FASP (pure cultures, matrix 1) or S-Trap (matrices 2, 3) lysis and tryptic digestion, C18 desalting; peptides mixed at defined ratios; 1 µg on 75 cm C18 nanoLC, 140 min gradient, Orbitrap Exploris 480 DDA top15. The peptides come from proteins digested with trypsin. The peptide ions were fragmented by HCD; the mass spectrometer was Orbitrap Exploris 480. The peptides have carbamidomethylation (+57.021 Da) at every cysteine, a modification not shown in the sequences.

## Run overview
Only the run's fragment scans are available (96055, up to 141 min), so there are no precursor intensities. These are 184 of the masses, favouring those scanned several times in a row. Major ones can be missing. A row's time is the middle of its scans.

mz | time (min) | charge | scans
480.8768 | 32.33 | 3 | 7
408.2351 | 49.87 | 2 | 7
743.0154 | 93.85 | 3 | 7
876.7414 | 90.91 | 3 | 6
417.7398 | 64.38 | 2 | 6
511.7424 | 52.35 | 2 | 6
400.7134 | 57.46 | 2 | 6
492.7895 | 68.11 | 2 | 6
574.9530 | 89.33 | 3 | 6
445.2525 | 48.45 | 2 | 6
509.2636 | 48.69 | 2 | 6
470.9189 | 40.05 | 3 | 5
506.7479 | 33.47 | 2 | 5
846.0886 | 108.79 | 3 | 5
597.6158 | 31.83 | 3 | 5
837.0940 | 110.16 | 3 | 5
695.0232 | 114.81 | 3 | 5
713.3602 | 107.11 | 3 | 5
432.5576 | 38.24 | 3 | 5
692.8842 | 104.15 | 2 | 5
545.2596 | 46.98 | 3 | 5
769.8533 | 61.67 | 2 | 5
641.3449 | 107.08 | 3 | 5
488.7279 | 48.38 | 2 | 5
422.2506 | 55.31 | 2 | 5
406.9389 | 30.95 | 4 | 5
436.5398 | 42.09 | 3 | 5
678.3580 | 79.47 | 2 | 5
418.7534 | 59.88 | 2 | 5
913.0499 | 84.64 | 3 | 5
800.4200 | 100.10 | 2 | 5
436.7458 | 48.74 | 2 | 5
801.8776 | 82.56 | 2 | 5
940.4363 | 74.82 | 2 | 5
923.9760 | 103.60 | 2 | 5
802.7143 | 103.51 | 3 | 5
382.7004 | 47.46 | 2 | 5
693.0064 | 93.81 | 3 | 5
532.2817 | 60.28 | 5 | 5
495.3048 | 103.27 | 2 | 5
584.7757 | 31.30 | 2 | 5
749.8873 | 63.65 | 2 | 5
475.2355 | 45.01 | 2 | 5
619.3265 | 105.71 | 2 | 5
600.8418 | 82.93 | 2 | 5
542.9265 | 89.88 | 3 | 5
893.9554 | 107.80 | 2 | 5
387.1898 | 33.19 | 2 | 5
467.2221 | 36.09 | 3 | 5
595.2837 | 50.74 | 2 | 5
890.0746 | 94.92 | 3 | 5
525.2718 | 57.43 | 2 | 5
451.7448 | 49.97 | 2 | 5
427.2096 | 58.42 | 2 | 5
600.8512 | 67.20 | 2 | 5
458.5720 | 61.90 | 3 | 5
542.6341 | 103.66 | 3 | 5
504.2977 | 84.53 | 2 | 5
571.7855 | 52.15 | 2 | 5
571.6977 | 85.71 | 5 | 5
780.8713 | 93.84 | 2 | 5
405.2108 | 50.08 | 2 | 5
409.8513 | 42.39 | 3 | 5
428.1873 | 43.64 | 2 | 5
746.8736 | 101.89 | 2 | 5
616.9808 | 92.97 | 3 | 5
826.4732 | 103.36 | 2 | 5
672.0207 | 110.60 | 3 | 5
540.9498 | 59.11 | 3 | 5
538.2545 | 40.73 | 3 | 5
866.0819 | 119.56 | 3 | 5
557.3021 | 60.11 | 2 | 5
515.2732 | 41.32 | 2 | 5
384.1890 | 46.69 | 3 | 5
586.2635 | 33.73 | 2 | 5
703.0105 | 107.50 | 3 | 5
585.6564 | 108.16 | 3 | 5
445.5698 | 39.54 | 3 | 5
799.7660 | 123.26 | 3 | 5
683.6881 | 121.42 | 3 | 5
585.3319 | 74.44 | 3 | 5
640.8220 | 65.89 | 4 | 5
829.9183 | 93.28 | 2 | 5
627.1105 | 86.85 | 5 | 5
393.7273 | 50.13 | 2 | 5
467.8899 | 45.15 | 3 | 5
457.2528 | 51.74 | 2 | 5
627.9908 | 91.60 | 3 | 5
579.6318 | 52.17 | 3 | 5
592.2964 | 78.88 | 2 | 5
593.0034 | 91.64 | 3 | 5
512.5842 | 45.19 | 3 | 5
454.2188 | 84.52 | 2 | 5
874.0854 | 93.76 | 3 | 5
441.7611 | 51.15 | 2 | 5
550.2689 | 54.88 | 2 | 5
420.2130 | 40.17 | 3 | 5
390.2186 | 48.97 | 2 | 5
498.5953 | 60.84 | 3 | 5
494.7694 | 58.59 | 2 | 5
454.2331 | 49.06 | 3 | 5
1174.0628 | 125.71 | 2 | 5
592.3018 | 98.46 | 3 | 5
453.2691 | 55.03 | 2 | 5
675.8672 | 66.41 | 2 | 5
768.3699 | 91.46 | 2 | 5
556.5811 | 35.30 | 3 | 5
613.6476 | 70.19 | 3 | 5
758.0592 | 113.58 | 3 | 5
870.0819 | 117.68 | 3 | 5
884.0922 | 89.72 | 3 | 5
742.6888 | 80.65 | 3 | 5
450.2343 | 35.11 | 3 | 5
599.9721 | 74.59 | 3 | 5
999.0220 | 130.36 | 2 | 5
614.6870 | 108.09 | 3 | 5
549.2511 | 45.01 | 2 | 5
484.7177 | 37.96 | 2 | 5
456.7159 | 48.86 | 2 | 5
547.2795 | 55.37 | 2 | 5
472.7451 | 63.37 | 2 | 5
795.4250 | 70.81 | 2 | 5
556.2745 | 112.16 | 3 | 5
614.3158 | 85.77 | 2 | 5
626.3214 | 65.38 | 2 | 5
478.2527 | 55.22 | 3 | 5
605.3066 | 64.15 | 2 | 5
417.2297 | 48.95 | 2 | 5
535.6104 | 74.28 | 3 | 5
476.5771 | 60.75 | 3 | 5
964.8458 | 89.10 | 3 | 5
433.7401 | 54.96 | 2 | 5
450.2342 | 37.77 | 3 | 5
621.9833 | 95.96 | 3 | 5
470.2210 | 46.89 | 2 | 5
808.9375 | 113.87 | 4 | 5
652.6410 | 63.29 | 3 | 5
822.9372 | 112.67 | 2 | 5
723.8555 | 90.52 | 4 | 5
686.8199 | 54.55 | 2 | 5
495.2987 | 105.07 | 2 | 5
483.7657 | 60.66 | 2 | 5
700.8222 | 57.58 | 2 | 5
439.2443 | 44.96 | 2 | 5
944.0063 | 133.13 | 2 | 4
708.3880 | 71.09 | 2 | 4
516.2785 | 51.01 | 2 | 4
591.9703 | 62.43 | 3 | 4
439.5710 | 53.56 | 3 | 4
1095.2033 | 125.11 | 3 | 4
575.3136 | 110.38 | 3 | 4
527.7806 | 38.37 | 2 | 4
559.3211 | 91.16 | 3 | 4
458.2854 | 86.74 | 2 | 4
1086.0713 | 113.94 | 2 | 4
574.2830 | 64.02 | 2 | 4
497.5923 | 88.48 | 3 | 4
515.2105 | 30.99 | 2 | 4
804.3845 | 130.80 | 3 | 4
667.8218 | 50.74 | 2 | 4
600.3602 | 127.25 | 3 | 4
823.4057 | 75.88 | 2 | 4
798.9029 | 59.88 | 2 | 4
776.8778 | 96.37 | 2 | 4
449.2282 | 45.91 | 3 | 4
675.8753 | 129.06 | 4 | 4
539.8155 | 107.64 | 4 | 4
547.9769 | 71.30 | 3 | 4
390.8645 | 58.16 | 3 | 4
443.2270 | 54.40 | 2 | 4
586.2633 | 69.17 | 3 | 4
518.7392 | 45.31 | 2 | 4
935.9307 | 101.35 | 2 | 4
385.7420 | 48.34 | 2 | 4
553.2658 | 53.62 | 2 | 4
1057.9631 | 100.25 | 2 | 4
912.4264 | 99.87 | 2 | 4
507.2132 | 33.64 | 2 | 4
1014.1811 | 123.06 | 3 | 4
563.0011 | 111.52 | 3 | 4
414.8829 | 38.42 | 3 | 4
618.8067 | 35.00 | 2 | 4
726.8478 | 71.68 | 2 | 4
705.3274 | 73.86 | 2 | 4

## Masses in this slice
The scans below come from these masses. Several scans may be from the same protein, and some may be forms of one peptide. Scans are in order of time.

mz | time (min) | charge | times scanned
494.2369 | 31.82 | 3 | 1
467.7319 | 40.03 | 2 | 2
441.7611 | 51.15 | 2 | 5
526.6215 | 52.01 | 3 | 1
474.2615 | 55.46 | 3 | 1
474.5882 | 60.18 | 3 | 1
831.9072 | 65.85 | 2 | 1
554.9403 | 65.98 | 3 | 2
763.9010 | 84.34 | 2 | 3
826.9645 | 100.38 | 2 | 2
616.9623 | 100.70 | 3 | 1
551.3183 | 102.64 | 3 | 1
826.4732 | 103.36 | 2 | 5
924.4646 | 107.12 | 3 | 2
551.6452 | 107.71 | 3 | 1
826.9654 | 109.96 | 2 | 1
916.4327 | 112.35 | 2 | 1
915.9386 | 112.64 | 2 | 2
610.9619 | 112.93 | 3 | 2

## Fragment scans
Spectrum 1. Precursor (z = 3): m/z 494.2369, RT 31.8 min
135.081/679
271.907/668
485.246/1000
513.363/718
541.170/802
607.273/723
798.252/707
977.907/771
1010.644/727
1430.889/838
Identified fragments: 485.25 = b5 | 607.27 = y5
Top candidate: RAGAEISSTNNGM[Oxidation]R via the M+1 peak (60%); else another sequence or form (40%)

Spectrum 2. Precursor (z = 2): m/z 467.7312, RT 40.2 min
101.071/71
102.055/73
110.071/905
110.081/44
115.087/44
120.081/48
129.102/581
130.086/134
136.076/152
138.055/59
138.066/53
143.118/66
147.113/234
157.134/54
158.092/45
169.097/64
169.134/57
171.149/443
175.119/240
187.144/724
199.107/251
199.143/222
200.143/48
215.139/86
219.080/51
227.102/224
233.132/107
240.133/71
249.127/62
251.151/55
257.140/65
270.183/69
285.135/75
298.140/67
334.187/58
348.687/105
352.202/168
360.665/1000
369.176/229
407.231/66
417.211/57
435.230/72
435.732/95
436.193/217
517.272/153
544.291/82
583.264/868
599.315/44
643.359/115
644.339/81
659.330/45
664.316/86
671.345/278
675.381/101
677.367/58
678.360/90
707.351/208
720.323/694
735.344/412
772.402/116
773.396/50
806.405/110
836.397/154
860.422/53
Identified fragments: 110.07 = Imm-H | 120.08 = Imm-F | 158.09 = y1-17 | 175.12 = y1 | 187.14 = a2 | 215.14 = b2 | 251.15 = internal IH | 257.14 = internal HF-28 | 285.14 = internal HF | 334.19 = b3-18 | 352.20 = b3 | 360.67 = y5(2+) | 417.21 = y6(2+) | 436.19 = y3 | 583.26 = y4 | 720.32 = y5
Top candidate: TIHFTCR (99%)

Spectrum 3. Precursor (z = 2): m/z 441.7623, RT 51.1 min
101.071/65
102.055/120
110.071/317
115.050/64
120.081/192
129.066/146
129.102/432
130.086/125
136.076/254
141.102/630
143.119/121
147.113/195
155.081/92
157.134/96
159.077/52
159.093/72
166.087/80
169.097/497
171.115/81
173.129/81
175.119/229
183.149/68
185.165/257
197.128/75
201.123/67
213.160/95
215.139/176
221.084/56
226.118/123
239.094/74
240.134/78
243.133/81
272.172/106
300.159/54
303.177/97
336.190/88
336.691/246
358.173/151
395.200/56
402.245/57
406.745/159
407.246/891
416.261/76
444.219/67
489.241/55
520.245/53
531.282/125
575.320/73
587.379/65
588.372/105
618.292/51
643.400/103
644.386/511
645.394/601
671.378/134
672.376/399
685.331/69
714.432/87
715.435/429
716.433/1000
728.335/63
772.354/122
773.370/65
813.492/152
Identified fragments: 141.10 = a2 | 169.10 = b2 | 175.12 = y1 | 240.13 = b3 | 303.18 = y3 | 416.26 = y4 | 714.43 = y8
Top candidate: APAGGLIGAR (99%)

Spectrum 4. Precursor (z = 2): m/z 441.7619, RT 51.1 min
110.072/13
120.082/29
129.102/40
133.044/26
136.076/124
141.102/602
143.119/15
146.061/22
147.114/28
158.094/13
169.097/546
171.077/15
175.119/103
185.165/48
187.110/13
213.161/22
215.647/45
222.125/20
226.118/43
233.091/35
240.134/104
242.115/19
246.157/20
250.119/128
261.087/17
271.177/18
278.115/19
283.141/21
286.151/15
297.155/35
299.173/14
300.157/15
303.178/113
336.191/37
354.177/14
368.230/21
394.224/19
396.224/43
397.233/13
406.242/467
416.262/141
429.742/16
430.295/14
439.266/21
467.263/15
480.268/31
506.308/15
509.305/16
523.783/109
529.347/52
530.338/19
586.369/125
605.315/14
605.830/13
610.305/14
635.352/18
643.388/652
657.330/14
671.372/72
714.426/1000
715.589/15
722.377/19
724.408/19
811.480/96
Same precursor as scan 3 and at about the same time. The peaks in common include scan 3's b2, b3, y1, y3, y4 and y8.
Identified fragments: 141.10 = a2 | 158.09 = y1-17 | 169.10 = b2 | 175.12 = y1 | 222.13 = b3-18 | 226.12 = internal PAG | 240.13 = b3 | 246.16 = y2 | 283.14 = internal PAGG | 286.15 = y3-17 | 297.16 = b4 | 299.17 = internal AGGL | 303.18 = y3 | 354.18 = b5 | 396.22 = internal PAGGL | 406.24 = y9(2+) | 416.26 = y4 | 439.27 = a6 | 467.26 = b6 | 509.31 = internal PAGGLI | 529.35 = y5 | 586.37 = y6 | 643.39 = y7 | 714.43 = y8 | 811.48 = y9
Top candidate: APAGGLIGAR (99%)

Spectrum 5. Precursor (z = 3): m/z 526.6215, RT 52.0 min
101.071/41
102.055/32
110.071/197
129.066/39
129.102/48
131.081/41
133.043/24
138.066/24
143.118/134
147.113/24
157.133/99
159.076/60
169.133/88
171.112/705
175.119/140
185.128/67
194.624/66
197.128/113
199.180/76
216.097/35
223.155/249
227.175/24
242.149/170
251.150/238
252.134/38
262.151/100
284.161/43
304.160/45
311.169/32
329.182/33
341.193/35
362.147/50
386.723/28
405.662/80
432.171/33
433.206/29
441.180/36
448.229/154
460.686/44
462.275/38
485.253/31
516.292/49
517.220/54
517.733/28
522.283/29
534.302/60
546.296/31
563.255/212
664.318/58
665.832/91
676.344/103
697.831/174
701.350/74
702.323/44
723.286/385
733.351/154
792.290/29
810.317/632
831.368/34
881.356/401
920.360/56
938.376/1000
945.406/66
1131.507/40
Identified fragments: 110.07 = Imm-H | 175.12 = y1 | 194.62 = y3(2+) | 199.18 = a2 | 227.18 = b2 | 252.13 = y4(2+) | 386.72 = y7(2+) | 485.25 = y9-17(2+) | 522.28 = y10(2+) | 676.34 = y13(2+)
Top candidate: ILGNHGVDVAVN[Deamidated]GRR (40%); else another sequence or form (60%)

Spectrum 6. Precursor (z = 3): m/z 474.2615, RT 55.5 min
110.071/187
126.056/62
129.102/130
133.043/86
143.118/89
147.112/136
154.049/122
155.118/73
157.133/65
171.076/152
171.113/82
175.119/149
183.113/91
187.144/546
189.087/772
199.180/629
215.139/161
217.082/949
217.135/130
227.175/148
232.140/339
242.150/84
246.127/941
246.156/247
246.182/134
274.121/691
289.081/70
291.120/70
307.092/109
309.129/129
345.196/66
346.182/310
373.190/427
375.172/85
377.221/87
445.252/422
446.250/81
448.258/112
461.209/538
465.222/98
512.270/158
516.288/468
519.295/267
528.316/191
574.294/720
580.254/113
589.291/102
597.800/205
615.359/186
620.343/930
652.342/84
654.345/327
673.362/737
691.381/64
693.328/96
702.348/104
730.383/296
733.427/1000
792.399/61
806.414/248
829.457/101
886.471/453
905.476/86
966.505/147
Identified fragments: 110.07 = Imm-H | 175.12 = y1 | 199.18 = a2 | 227.18 = b2 | 232.14 = y2 | 309.13 = internal GNH | 346.18 = y3 | 445.25 = y4 | 512.27 = y10(2+) | 516.29 = y5 | 589.29 = y12-17(2+) | 597.80 = y12(2+) | 615.36 = y6 | 654.35 = y13(2+) | 691.38 = b7 | 730.38 = y7 | 806.41 = b8 | 829.46 = y8 | 886.47 = y9 | 905.48 = b9
Top candidate: ILGNHGVDVAVNGR (99%)
Probable co-eluting peptide: SEITAAMVK, 2+, precursor 475.25. Ions: 147.11 = y1 | 217.08 = b2 | 246.18 = y2 | 377.22 = y3 | 448.26 = y4 | 519.30 = y5 | 620.34 = y6 | 733.43 = y7

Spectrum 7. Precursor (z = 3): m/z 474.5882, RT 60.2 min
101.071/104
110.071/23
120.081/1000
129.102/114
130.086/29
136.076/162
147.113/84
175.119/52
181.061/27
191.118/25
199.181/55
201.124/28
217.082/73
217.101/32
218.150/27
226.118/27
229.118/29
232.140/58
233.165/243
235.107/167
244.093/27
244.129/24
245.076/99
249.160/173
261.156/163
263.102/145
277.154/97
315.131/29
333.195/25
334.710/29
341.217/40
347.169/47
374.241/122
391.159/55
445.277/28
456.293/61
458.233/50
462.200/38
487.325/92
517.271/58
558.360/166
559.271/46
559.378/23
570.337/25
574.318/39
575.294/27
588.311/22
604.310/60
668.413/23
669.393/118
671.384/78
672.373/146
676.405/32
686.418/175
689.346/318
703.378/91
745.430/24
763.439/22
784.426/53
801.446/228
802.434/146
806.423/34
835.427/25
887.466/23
Relative to scan 6, the neutral mass is about 0.98 Da heavier. The peaks in common include scan 6's b8, y1 and y2. Moved by the same mass: that scan's y3 to 347.17, y5 to 517.27, y9 to 887.47.
Identified fragments: 110.07 = Imm-H | 175.12 = y1 | 199.18 = a2 | 232.14 = y2 | 347.17 = y3 | 517.27 = y5 | 574.32 = b6-18 | 575.29 = b6-17 | 806.42 = b8 | 887.47 = y9
Top candidate: ILGNHGVDVAVN[Deamidated]GR (65%); else another sequence or form (35%)

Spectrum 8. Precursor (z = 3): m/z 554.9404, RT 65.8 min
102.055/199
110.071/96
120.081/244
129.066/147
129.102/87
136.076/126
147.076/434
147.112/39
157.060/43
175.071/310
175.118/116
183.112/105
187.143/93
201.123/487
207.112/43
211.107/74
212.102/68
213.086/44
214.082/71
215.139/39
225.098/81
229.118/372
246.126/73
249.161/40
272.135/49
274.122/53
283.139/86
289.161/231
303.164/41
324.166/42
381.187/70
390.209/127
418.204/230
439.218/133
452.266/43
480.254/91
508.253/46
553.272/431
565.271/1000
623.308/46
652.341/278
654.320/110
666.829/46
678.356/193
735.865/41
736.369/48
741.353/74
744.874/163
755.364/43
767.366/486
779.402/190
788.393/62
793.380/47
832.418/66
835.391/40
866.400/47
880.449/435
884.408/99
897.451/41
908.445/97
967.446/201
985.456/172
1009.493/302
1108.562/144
Identified fragments: 102.06 = Imm-E | 110.07 = Imm-H | 120.08 = Imm-F | 147.08 = a2 | 157.06 = b2-18 | 175.07 = b2 | 175.12 = y1 | 183.11 = internal VT-18 | 187.14 = internal TI-28 | 201.12 = internal VT | 214.08 = b3-18 | 215.14 = internal TI | 225.10 = internal SH | 272.14 = y2-17 | 283.14 = y4(2+) | 289.16 = y2 | 324.17 = internal VSH | 381.19 = internal GVSH | 390.21 = y6(2+) | 418.20 = y3 | 565.27 = y4 | 623.31 = b12(2+) | 654.32 = b7 | 666.83 = y11(2+) | 678.36 = y5 | 735.87 = y13-18(2+) | 736.37 = y13-18(2+) M+1 | 744.87 = y13(2+) | 755.36 = b8 | 779.40 = y6 | 788.39 = y14(2+) | 866.40 = b9-18 | 884.41 = b9 | 908.45 = y7 | 967.45 = b10-18 | 985.46 = b10 | 1009.49 = y8 | 1108.56 = y9
Top candidate: SSGVSHVTETIFENR (99%)
Probable co-eluting peptide: EVLDVYTNR, 2+, precursor 554.79. Ions: 229.12 = b2 | 553.27 = y4 | 652.34 = y5 | 767.37 = y6 | 880.45 = y7

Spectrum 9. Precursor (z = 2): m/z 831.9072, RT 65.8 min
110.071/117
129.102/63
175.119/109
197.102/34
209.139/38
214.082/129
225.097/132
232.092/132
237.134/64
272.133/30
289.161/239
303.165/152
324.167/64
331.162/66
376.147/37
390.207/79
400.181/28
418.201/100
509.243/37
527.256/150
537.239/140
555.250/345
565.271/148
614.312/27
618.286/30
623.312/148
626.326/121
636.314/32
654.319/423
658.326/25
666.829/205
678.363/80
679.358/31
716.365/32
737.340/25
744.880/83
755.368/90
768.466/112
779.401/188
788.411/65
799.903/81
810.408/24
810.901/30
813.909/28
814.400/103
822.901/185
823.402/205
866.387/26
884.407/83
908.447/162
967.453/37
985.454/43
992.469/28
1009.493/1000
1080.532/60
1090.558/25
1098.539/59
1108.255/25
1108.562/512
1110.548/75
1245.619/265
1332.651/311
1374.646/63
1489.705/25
Same neutral mass as scan 8, at another charge and at about the same time. Shared peaks include that scan's y4, y5, y6, y7, y8, y9, y11(2+) and y13(2+).
Identified fragments: 110.07 = Imm-H | 175.12 = y1 | 197.10 = internal SH-28 | 209.14 = internal HV-28 | 214.08 = b3-18 | 225.10 = internal SH | 232.09 = b3 | 237.13 = internal HV | 272.13 = y2-17 | 289.16 = y2 | 303.17 = a4 | 324.17 = internal VSH | 331.16 = b4 | 400.18 = b5-18 | 527.26 = a6 | 537.24 = b6-18 | 555.25 = b6 | 565.27 = y4 | 623.31 = b12(2+) | 626.33 = a7 | 636.31 = b7-18 | 654.32 = b7 | 666.83 = y11(2+) | 678.36 = y5 | 716.37 = y12(2+) | 744.88 = y13(2+) | 755.37 = b8 | 779.40 = y6 | 822.90 = precursor-18(2+) | 823.40 = precursor-17(2+) | 884.41 = b9 | 908.45 = y7 | 967.45 = b10-18 | 985.45 = b10 | 992.47 = y8-17 | 1009.49 = y8 | 1080.53 = b11-18 | 1090.56 = y9-18 | 1098.54 = b11 | 1108.56 = y9 | 1245.62 = b12 | 1332.65 = y11 | 1374.65 = b13
Top candidate: SSGVSHVTETIFENR (99%)

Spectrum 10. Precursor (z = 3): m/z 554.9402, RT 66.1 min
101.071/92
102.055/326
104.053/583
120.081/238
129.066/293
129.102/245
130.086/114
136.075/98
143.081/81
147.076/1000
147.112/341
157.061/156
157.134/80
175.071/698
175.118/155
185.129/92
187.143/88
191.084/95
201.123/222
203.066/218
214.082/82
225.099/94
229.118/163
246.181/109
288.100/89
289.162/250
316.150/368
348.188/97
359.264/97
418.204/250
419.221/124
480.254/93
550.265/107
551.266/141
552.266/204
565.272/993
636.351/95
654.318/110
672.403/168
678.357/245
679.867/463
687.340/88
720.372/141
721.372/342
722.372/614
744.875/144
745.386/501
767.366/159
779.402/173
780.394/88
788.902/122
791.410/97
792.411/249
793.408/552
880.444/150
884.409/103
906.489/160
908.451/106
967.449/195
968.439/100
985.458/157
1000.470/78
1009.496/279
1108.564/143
Same precursor as scan 8 and at about the same time. The peaks in common include scan 8's y3, y4, y5, y6, y7, y8, y9 and y13(2+).
Identified fragments: 102.06 = Imm-E | 120.08 = Imm-F | 147.08 = a2 | 157.06 = b2-18 | 175.07 = b2 | 175.12 = y1 | 214.08 = b3-18 | 289.16 = y2 | 418.20 = y3 | 565.27 = y4 | 654.32 = b7 | 678.36 = y5 | 744.88 = y13(2+) | 779.40 = y6 | 884.41 = b9 | 908.45 = y7 | 967.45 = b10-18 | 985.46 = b10 | 1009.50 = y8 | 1108.56 = y9
Top candidate: SSGVSHVTETIFENR (99%)
Probable co-eluting peptide: SDLAGIMASNK, 2+, precursor 553.78. Ions: 147.11 = y1 | 203.07 = b2 | 316.15 = b3 | 348.19 = y3 | 419.22 = y4 | 550.27 = y5 | 720.37 = y7 | 791.41 = y8

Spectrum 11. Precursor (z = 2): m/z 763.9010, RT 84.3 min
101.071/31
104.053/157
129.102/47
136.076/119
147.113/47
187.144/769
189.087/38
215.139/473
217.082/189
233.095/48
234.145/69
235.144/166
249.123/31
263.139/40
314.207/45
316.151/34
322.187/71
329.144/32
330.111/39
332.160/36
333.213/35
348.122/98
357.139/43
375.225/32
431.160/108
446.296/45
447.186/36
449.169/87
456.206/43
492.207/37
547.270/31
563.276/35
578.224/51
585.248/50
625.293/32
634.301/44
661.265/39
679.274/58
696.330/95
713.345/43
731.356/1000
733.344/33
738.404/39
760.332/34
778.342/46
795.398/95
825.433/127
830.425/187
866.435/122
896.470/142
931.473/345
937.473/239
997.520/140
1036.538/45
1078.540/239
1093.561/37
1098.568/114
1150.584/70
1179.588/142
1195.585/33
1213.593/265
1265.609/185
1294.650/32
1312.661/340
Identified fragments: 129.10 = y1-18 | 136.08 = Imm-Y | 147.11 = y1 | 187.14 = a2 | 215.14 = b2 | 234.15 = y2 | 314.21 = b3 | 316.15 = internal VDT | 333.21 = y3 | 446.30 = y4 | 738.40 = y6 | 825.43 = y7 | 896.47 = y8 | 997.52 = y9 | 1098.57 = y10 | 1195.59 = y11-18 | 1213.59 = y11 | 1294.65 = y12-18 | 1312.66 = y12
Top candidate: TIVDTTASYELVSK (99%)
Probable co-eluting peptide: TDMTFTVPSGDVEK, 2+, precursor 763.86. Ions: 217.08 = b2 | 348.12 = b3 | 375.23 = y3 | 449.17 = b4 | 547.27 = y5 | 634.30 = y6 | 731.36 = y7 | 830.43 = y8 | 931.47 = y9 | 1078.54 = y10 | 1179.59 = y11

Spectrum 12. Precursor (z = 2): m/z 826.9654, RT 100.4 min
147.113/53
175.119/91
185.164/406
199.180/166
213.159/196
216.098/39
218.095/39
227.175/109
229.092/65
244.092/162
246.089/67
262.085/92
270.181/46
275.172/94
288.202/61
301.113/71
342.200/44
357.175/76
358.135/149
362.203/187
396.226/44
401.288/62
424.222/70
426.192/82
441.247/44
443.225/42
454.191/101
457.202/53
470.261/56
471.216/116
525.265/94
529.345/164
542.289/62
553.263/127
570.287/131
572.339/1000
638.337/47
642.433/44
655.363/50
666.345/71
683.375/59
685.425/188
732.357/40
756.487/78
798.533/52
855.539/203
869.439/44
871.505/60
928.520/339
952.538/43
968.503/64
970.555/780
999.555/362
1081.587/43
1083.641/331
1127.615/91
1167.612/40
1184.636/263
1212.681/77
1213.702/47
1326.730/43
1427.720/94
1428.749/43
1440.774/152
Identified fragments: 147.11 = y1 | 185.16 = a2 | 199.18 = internal II-28 | 213.16 = b2 | 216.10 = internal SGA | 227.18 = internal II | 229.09 = internal GGN | 244.09 = internal NE | 270.18 = b3 | 275.17 = y3 | 301.11 = internal GNE | 357.18 = internal NEL | 358.14 = internal GGNE | 362.20 = y4 | 424.22 = b5-17 | 441.25 = b5 | 553.26 = b6-17 | 570.29 = b6 | 572.34 = y6 | 666.35 = b7-17 | 683.38 = b7 | 685.43 = y7 | 855.54 = y9 | 952.54 = y10-18 | 968.50 = b10 | 970.56 = y10 | 1081.59 = b11 | 1083.64 = y11 | 1212.68 = y12 | 1326.73 = y13 | 1440.77 = y15
Top candidate: IVGGNELN[Deamidated]GIIPISGAK (99%)

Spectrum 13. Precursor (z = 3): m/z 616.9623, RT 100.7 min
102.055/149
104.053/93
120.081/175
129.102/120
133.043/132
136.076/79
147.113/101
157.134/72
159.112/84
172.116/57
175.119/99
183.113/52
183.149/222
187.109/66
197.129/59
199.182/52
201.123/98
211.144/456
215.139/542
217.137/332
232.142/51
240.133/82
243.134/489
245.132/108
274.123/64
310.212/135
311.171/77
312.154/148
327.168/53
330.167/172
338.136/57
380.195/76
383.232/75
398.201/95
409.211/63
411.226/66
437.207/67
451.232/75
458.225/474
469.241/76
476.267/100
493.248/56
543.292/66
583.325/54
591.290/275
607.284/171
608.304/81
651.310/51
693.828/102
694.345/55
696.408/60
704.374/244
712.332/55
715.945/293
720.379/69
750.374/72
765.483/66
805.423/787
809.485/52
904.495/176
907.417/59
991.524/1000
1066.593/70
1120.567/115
Identified fragments: 102.06 = a1 | 104.05 = Imm-M | 129.10 = y1-18 | 133.04 = Imm-C(cam) | 147.11 = y1 | 201.12 = y2-17 | 338.14 = b3-18 | 437.21 = b4-18 | 493.25 = y5 | 543.29 = y6-64 | 607.28 = y6 | 651.31 = b6-18 | 720.38 = y7
Top candidate: EPEVVDLANCLNAM[Oxidation]GAK via the M+2 peak (80%); else another sequence or form (20%)

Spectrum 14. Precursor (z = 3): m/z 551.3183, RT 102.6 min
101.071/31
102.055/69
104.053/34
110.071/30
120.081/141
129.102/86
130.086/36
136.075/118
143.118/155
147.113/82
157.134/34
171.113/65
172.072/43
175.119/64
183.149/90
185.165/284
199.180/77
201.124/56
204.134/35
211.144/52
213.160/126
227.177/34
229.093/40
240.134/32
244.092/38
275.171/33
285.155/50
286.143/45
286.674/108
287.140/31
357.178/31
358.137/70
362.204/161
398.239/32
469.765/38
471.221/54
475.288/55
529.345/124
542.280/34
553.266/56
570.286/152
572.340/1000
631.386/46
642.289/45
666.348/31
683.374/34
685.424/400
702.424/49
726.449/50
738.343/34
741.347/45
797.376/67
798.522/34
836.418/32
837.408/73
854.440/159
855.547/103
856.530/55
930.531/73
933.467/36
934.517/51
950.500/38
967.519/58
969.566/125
Compared with scan 12, the neutral mass is about 0.98 Da lighter. Recurring here: that scan's b2, b6, b7, y1, y3, y4, y6 and y7. Shifted by that mass: scan 12's b10 to 967.52, y10 to 969.57.
Identified fragments: 102.06 = Imm-E | 129.10 = y1-18 | 130.09 = y1-17 | 143.12 = internal GI-28 | 147.11 = y1 | 171.11 = internal GI | 172.07 = internal GN | 183.15 = internal IP-28 | 185.17 = a2 | 199.18 = internal II-28 | 201.12 = y2-17 | 211.14 = internal IP | 213.16 = b2 | 227.18 = internal II | 229.09 = internal GGN | 244.09 = internal NE | 275.17 = y3 | 285.16 = internal LNG | 286.67 = y6(2+) | 357.18 = internal NEL | 358.14 = internal GGNE | 362.20 = y4 | 398.24 = internal LNGI | 471.22 = internal NELN | 475.29 = y5 | 553.27 = b6-17 | 570.29 = b6 | 572.34 = y6 | 666.35 = b7-17 | 683.37 = b7 | 685.42 = y7 | 836.42 = b9-18 | 837.41 = b9-17 | 854.44 = b9 | 950.50 = b10-17 | 967.52 = b10 | 969.57 = y10
Top candidate: IVGGNELNGIIPISGAK (99%)

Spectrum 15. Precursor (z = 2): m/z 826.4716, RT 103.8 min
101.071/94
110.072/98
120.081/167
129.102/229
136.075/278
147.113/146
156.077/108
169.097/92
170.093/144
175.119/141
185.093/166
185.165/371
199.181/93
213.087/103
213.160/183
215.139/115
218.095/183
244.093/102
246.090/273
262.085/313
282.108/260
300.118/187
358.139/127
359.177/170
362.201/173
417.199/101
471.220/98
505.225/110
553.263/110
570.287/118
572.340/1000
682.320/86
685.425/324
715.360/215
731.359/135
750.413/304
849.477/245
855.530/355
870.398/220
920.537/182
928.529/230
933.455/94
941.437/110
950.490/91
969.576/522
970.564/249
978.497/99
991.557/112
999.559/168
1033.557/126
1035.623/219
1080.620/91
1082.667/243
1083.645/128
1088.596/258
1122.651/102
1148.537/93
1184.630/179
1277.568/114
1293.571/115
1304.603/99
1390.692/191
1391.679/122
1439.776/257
Same neutral mass as scan 14, in a different charge state. Recurring here: that scan's b2, b6, y1, y4, y6, y7 and y10.
Identified fragments: 129.10 = y1-18 | 147.11 = y1 | 185.17 = a2 | 213.16 = b2 | 358.14 = internal GGNE | 362.20 = y4 | 471.22 = internal NELN | 553.26 = b6-17 | 570.29 = b6 | 572.34 = y6 | 685.43 = y7 | 855.53 = y9 | 950.49 = b10-17 | 969.58 = y10 | 1080.62 = b11 | 1082.67 = y11 | 1439.78 = y15
Top candidate: IVGGNELNGIIPISGAK (99%)

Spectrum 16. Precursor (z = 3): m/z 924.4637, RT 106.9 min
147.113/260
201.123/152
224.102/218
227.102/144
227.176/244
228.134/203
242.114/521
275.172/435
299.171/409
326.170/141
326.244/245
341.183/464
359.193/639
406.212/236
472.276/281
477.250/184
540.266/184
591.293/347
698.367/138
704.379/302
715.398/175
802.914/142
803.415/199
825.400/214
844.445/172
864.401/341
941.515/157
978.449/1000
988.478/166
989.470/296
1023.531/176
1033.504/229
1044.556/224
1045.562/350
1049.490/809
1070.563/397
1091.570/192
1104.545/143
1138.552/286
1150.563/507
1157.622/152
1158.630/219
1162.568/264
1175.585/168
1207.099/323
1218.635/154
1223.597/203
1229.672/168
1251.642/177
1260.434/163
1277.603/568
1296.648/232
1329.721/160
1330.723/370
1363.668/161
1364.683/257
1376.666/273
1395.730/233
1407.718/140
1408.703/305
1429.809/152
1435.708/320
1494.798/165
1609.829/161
Identified fragments: 147.11 = y1 | 201.12 = y2-17 | 227.10 = internal EP | 228.13 = internal LN | 242.11 = b3-18 | 275.17 = y3 | 299.17 = internal LAN | 326.17 = internal PEV | 341.18 = b4-18 | 359.19 = b4 | 406.21 = y4 | 472.28 = b5 | 477.25 = y5 | 540.27 = internal PEVVD | 591.29 = y6 | 698.37 = b14(2+) | 704.38 = y7 | 864.40 = y8 | 941.52 = b10 | 978.45 = y9 | 1049.49 = y10 | 1070.56 = b11 | 1150.56 = y22(2+) | 1162.57 = y11 | 1207.10 = y23(2+) | 1277.60 = y12 | 1296.65 = b13 | 1376.67 = y13 | 1395.73 = b14 | 1494.80 = b15 | 1609.83 = b16
Top candidate: GTTVIGNAAREPEVVDLANCLNAMGAK (99%)
Probable co-eluting peptide: AAGAFVTAITVEPESALAK, 2+, precursor 923.50. Ions: 715.40 = y7 | 844.45 = y8 | 1044.56 = y10 | 1329.72 = y13

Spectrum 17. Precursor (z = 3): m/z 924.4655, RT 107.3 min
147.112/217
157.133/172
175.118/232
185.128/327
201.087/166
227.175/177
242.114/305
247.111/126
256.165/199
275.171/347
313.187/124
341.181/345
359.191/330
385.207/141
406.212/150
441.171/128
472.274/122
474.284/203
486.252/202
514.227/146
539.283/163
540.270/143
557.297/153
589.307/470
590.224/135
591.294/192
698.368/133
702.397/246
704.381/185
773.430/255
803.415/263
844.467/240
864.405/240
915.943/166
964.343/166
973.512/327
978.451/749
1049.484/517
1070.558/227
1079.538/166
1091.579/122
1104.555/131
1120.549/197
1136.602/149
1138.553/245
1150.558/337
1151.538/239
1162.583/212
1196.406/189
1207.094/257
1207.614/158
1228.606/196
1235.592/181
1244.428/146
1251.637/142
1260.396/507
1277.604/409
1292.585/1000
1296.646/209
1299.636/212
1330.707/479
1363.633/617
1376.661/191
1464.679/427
Same precursor as scan 16 and at about the same time. Shared peaks include that scan's y8, y9, y10, y11, y12, y13, y22(2+) and y23(2+).
Identified fragments: 147.11 = y1 | 242.11 = b3-18 | 275.17 = y3 | 341.18 = b4-18 | 359.19 = b4 | 406.21 = y4 | 472.27 = b5 | 591.29 = y6 | 698.37 = b14(2+) | 704.38 = y7 | 864.41 = y8 | 915.94 = y17(2+) | 978.45 = y9 | 1049.48 = y10 | 1070.56 = b11 | 1150.56 = y22(2+) | 1162.58 = y11 | 1207.09 = y23(2+) | 1277.60 = y12 | 1296.65 = b13 | 1376.66 = y13
Top candidate: GTTVIGNAAREPEVVDLANCLNAMGAK (99%)
Probable co-eluting peptide: ALAETAGDM[Oxidation]EAAIDWLR, 2+, precursor 924.94. Ions: 175.12 = y1 | 185.13 = b2 | 256.17 = b3 | 385.21 = b4 | 474.28 = y3 | 486.25 = b5 | 589.31 = y4 | 702.40 = y5 | 773.43 = y6 | 844.47 = y7 | 973.51 = y8 | 1120.55 = y9 | 1292.59 = y11 | 1363.63 = y12 | 1464.68 = y13

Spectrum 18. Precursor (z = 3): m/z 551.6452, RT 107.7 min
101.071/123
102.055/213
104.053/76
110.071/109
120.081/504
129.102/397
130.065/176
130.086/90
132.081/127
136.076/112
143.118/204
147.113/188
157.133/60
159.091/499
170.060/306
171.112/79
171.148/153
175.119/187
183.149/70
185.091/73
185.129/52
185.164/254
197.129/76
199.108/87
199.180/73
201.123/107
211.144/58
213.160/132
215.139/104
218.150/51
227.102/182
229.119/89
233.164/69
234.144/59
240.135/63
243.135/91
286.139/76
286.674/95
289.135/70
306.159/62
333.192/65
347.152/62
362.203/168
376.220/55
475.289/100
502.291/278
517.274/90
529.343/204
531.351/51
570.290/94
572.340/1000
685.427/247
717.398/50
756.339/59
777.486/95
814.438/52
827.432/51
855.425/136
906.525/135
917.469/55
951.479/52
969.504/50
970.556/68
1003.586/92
The same neutral mass as scan 12, in a different charge state, but 7 min later. Recurring here: scan 12's b2, b6, y1, y4, y6, y7 and y10.
Identified fragments: 102.06 = Imm-E | 129.10 = y1-18 | 130.09 = y1-17 | 147.11 = y1 | 185.16 = a2 | 201.12 = y2-17 | 213.16 = b2 | 218.15 = y2 | 286.14 = internal LN[Deamidated]G | 286.67 = y6(2+) | 362.20 = y4 | 475.29 = y5 | 570.29 = b6 | 572.34 = y6 | 685.43 = y7 | 827.43 = a9 | 855.43 = b9 | 951.48 = b10-17 | 970.56 = y10
Top candidate: IVGGNELN[Deamidated]GIIPISGAK (95%)

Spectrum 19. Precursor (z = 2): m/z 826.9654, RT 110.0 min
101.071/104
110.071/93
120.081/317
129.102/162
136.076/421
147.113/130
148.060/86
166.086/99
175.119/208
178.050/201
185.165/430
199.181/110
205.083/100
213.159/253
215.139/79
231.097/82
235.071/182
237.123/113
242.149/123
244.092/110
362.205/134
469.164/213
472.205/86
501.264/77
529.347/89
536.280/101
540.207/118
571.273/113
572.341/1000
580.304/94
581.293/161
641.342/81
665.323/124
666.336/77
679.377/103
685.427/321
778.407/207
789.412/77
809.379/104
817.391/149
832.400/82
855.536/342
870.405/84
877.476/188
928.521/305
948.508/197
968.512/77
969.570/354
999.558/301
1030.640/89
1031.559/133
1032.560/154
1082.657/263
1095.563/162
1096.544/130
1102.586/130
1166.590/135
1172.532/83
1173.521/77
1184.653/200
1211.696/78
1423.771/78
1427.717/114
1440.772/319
Same precursor as scan 12, but 10 min later. A modification may sit on another residue here, which would move the fragments between the two sites. Recurring here: that scan's b2, b10, y1, y4, y6, y7, y9 and y15.
Identified fragments: 129.10 = y1-18 | 147.11 = y1 | 185.17 = a2 | 213.16 = b2 | 362.21 = y4 | 472.21 = internal N[Deamidated]ELN | 571.27 = b6 | 572.34 = y6 | 666.34 = b7-18 | 685.43 = y7 | 855.54 = y9 | 968.51 = b10 | 969.57 = y10 | 1082.66 = y11 | 1211.70 = y12 | 1440.77 = y15
Top candidate: IVGGN[Deamidated]ELNGIIPISGAK (95%)

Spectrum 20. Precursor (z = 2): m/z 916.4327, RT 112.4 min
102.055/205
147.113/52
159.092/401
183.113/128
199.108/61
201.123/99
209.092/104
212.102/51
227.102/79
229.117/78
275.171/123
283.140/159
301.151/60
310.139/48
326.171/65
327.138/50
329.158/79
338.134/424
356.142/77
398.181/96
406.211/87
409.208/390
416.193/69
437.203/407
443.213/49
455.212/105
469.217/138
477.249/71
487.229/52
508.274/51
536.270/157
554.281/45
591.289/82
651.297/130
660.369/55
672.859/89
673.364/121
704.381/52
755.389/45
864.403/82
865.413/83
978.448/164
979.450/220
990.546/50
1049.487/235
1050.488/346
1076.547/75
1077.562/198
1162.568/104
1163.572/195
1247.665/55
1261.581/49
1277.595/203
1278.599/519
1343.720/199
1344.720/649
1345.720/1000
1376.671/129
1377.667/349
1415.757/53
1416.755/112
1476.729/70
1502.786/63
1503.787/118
Identified fragments: 102.06 = a1 | 147.11 = y1 | 199.11 = a2 | 201.12 = y2-17 | 209.09 = b2-18 | 227.10 = b2 | 275.17 = y3 | 326.17 = internal PEV | 338.13 = b3-18 | 356.14 = b3 | 406.21 = y4 | 437.20 = b4-18 | 443.21 = internal EVVD | 455.21 = b4 | 477.25 = y5 | 536.27 = b5-18 | 554.28 = b5 | 591.29 = y6 | 651.30 = b6-18 | 704.38 = y7 | 864.40 = y8 | 865.41 = y8 M+1 | 978.45 = y9 | 979.45 = y9 M+1 | 1049.49 = y10 | 1050.49 = y10 M+1 | 1162.57 = y11 | 1163.57 = y11 M+1 | 1277.60 = y12 | 1278.60 = y12 M+1 | 1376.67 = y13 | 1377.67 = y13 M+1
Top candidate: EPEVVDLANCLNAMGAK via the M+1 peak (60%); else EPEVVDLAN[Deamidated]CLNAMGAK (20%); else another sequence or form (20%)

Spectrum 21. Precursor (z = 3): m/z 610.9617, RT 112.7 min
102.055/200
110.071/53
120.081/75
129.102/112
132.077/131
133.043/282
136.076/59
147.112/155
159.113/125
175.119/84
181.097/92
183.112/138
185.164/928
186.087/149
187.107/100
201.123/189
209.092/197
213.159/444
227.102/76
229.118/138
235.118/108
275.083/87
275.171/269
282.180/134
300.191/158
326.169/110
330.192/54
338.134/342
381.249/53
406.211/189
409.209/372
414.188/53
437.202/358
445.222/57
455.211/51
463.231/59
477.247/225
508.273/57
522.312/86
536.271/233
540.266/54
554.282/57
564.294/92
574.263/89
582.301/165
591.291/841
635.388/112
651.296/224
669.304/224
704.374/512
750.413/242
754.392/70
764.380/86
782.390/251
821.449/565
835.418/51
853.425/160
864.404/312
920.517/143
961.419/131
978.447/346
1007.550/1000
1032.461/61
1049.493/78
Compared with scan 16, this peptide measures about 940.51 Da lighter. Shared peaks include that scan's y3, y4, y5, y6, y7, y8, y9 and y10. Moved by the same mass: scan 16's b15 to 554.28 (b5 here).
Identified fragments: 102.06 = a1 | 129.10 = y1-18 | 133.04 = Imm-C(cam) | 147.11 = y1 | 186.09 = internal AN | 201.12 = y2-17 | 209.09 = b2-18 | 227.10 = b2 | 229.12 = internal EV | 275.17 = y3 | 326.17 = internal PEV | 338.13 = b3-18 | 406.21 = y4 | 437.20 = b4-18 | 455.21 = b4 | 477.25 = y5 | 536.27 = b5-18 | 540.27 = internal PEVVD | 554.28 = b5 | 574.26 = y6-17 | 591.29 = y6 | 651.30 = b6-18 | 669.30 = b6 | 704.37 = y7 | 754.39 = a7 | 764.38 = b7-18 | 782.39 = b7 | 835.42 = b8-18 | 853.43 = b8 | 864.40 = y8 | 961.42 = y9-17 | 978.45 = y9 | 1032.46 = y10-17 | 1049.49 = y10
Top candidate: EPEVVDLANCLNAMGAK (99%)
Probable co-eluting peptide: LVSVADLIAYR, 2+, precursor 610.35. Ions: 175.12 = y1 | 213.16 = b2 | 300.19 = b3 | 635.39 = y5 | 750.41 = y6 | 821.45 = y7 | 920.52 = y8 | 1007.55 = y9

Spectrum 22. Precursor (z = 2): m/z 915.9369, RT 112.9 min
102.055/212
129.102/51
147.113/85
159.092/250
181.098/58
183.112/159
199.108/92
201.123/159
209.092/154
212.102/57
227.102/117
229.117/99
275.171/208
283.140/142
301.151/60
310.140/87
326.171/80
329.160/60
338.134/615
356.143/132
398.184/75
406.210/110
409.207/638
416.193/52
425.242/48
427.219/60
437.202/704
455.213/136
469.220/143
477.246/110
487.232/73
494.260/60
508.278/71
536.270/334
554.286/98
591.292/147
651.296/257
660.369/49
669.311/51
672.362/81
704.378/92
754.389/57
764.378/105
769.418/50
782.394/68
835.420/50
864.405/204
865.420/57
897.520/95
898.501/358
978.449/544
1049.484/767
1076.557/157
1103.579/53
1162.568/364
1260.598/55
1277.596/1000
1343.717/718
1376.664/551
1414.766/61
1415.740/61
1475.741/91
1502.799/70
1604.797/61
The same neutral mass as scan 21, in a different charge state and at about the same time. Shared peaks include that scan's y3, y4, y5, y6, y7, y8, y9 and y10.
Identified fragments: 102.06 = a1 | 129.10 = y1-18 | 147.11 = y1 | 199.11 = a2 | 201.12 = y2-17 | 209.09 = b2-18 | 227.10 = b2 | 229.12 = internal EV | 275.17 = y3 | 326.17 = internal PEV | 338.13 = b3-18 | 356.14 = b3 | 406.21 = y4 | 425.24 = internal PEVV | 427.22 = a4 | 437.20 = b4-18 | 455.21 = b4 | 477.25 = y5 | 536.27 = b5-18 | 554.29 = b5 | 591.29 = y6 | 651.30 = b6-18 | 669.31 = b6 | 704.38 = y7 | 764.38 = b7-18 | 782.39 = b7 | 835.42 = b8-18 | 864.41 = y8 | 978.45 = y9 | 1049.48 = y10 | 1162.57 = y11 | 1277.60 = y12 | 1376.66 = y13 | 1475.74 = y14
Top candidate: EPEVVDLANCLNAMGAK (99%)

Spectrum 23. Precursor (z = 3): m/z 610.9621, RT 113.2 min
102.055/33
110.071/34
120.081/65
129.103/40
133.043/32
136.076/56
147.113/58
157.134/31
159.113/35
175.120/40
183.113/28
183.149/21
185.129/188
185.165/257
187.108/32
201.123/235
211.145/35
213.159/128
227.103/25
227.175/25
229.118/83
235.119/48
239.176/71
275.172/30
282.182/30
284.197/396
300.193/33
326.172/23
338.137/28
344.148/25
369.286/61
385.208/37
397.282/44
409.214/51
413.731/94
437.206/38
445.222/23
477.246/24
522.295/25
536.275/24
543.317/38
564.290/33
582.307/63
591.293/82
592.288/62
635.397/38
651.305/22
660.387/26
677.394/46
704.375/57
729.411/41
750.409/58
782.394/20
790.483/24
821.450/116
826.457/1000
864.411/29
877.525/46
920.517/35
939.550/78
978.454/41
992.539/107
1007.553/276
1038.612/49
The same precursor as scan 21 and at about the same time. The peaks in common include scan 21's b7, y1, y3, y5, y6, y7, y8 and y9.
Identified fragments: 102.06 = a1 | 129.10 = y1-18 | 133.04 = Imm-C(cam) | 147.11 = y1 | 201.12 = y2-17 | 227.10 = b2 | 275.17 = y3 | 338.14 = b3-18 | 437.21 = b4-18 | 477.25 = y5 | 536.28 = b5-18 | 591.29 = y6 | 651.31 = b6-18 | 704.38 = y7 | 782.39 = b7 | 864.41 = y8 | 978.45 = y9
Top candidate: EPEVVDLANCLNAMGAK (90%)
Probable co-eluting peptide: LVSVADLIAYR, 2+, precursor 610.35. Ions: 175.12 = y1 | 213.16 = b2 | 300.19 = b3 | 821.45 = y7 | 920.52 = y8 | 1007.55 = y9

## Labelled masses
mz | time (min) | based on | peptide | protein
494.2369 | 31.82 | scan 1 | RAGAEISSTNNGM[Oxidation]R via the M+1 peak (uncertain) | murA, if the peptide is right
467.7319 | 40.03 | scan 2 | TIHFTCR | murA
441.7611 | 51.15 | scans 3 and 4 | APAGGLIGAR | murA
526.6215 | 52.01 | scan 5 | ILGNHGVDVAVN[Deamidated]GRR (only a guess) | murA, if the peptide is right
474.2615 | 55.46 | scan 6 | ILGNHGVDVAVNGR | murA
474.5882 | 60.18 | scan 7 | ILGNHGVDVAVN[Deamidated]GR (uncertain) | murA, if the peptide is right
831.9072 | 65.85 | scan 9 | SSGVSHVTETIFENR | murA
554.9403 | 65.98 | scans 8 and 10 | SSGVSHVTETIFENR | murA
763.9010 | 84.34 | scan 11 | TIVDTTASYELVSK | murA
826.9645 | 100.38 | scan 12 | IVGGNELN[Deamidated]GIIPISGAK | murA
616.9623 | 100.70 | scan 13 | EPEVVDLANCLNAM[Oxidation]GAK via the M+2 peak (uncertain) | murA, if the peptide is right
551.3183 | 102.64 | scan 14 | IVGGNELNGIIPISGAK | murA
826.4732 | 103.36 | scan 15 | IVGGNELNGIIPISGAK | murA
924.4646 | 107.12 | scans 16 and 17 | GTTVIGNAAREPEVVDLANCLNAMGAK | murA
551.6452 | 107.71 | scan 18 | IVGGNELN[Deamidated]GIIPISGAK | murA
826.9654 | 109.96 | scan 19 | IVGGN[Deamidated]ELNGIIPISGAK | murA
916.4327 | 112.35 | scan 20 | EPEVVDLANCLNAMGAK via the M+1 peak (uncertain) | murA, if the peptide is right
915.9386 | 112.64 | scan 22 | EPEVVDLANCLNAMGAK | murA
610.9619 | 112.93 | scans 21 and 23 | EPEVVDLANCLNAMGAK | murA

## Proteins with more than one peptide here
- Scans 2, 3, 4, 6, 8, 9, 10, 11, 12, 14, 15, 16, 17, 18, 19, 21, 22 and 23: 8 peptides of UDP-N-acetylglucosamine 1-carboxyvinyltransferase (murA, Q1MLP8, Rhizobium johnstonii). These scans cover residues 6-22, 56-69, 80-100, 158-167, 190-216 and 329-343 of its 430 residues. Scans 1, 5, 7, 13 and 20 may belong here too.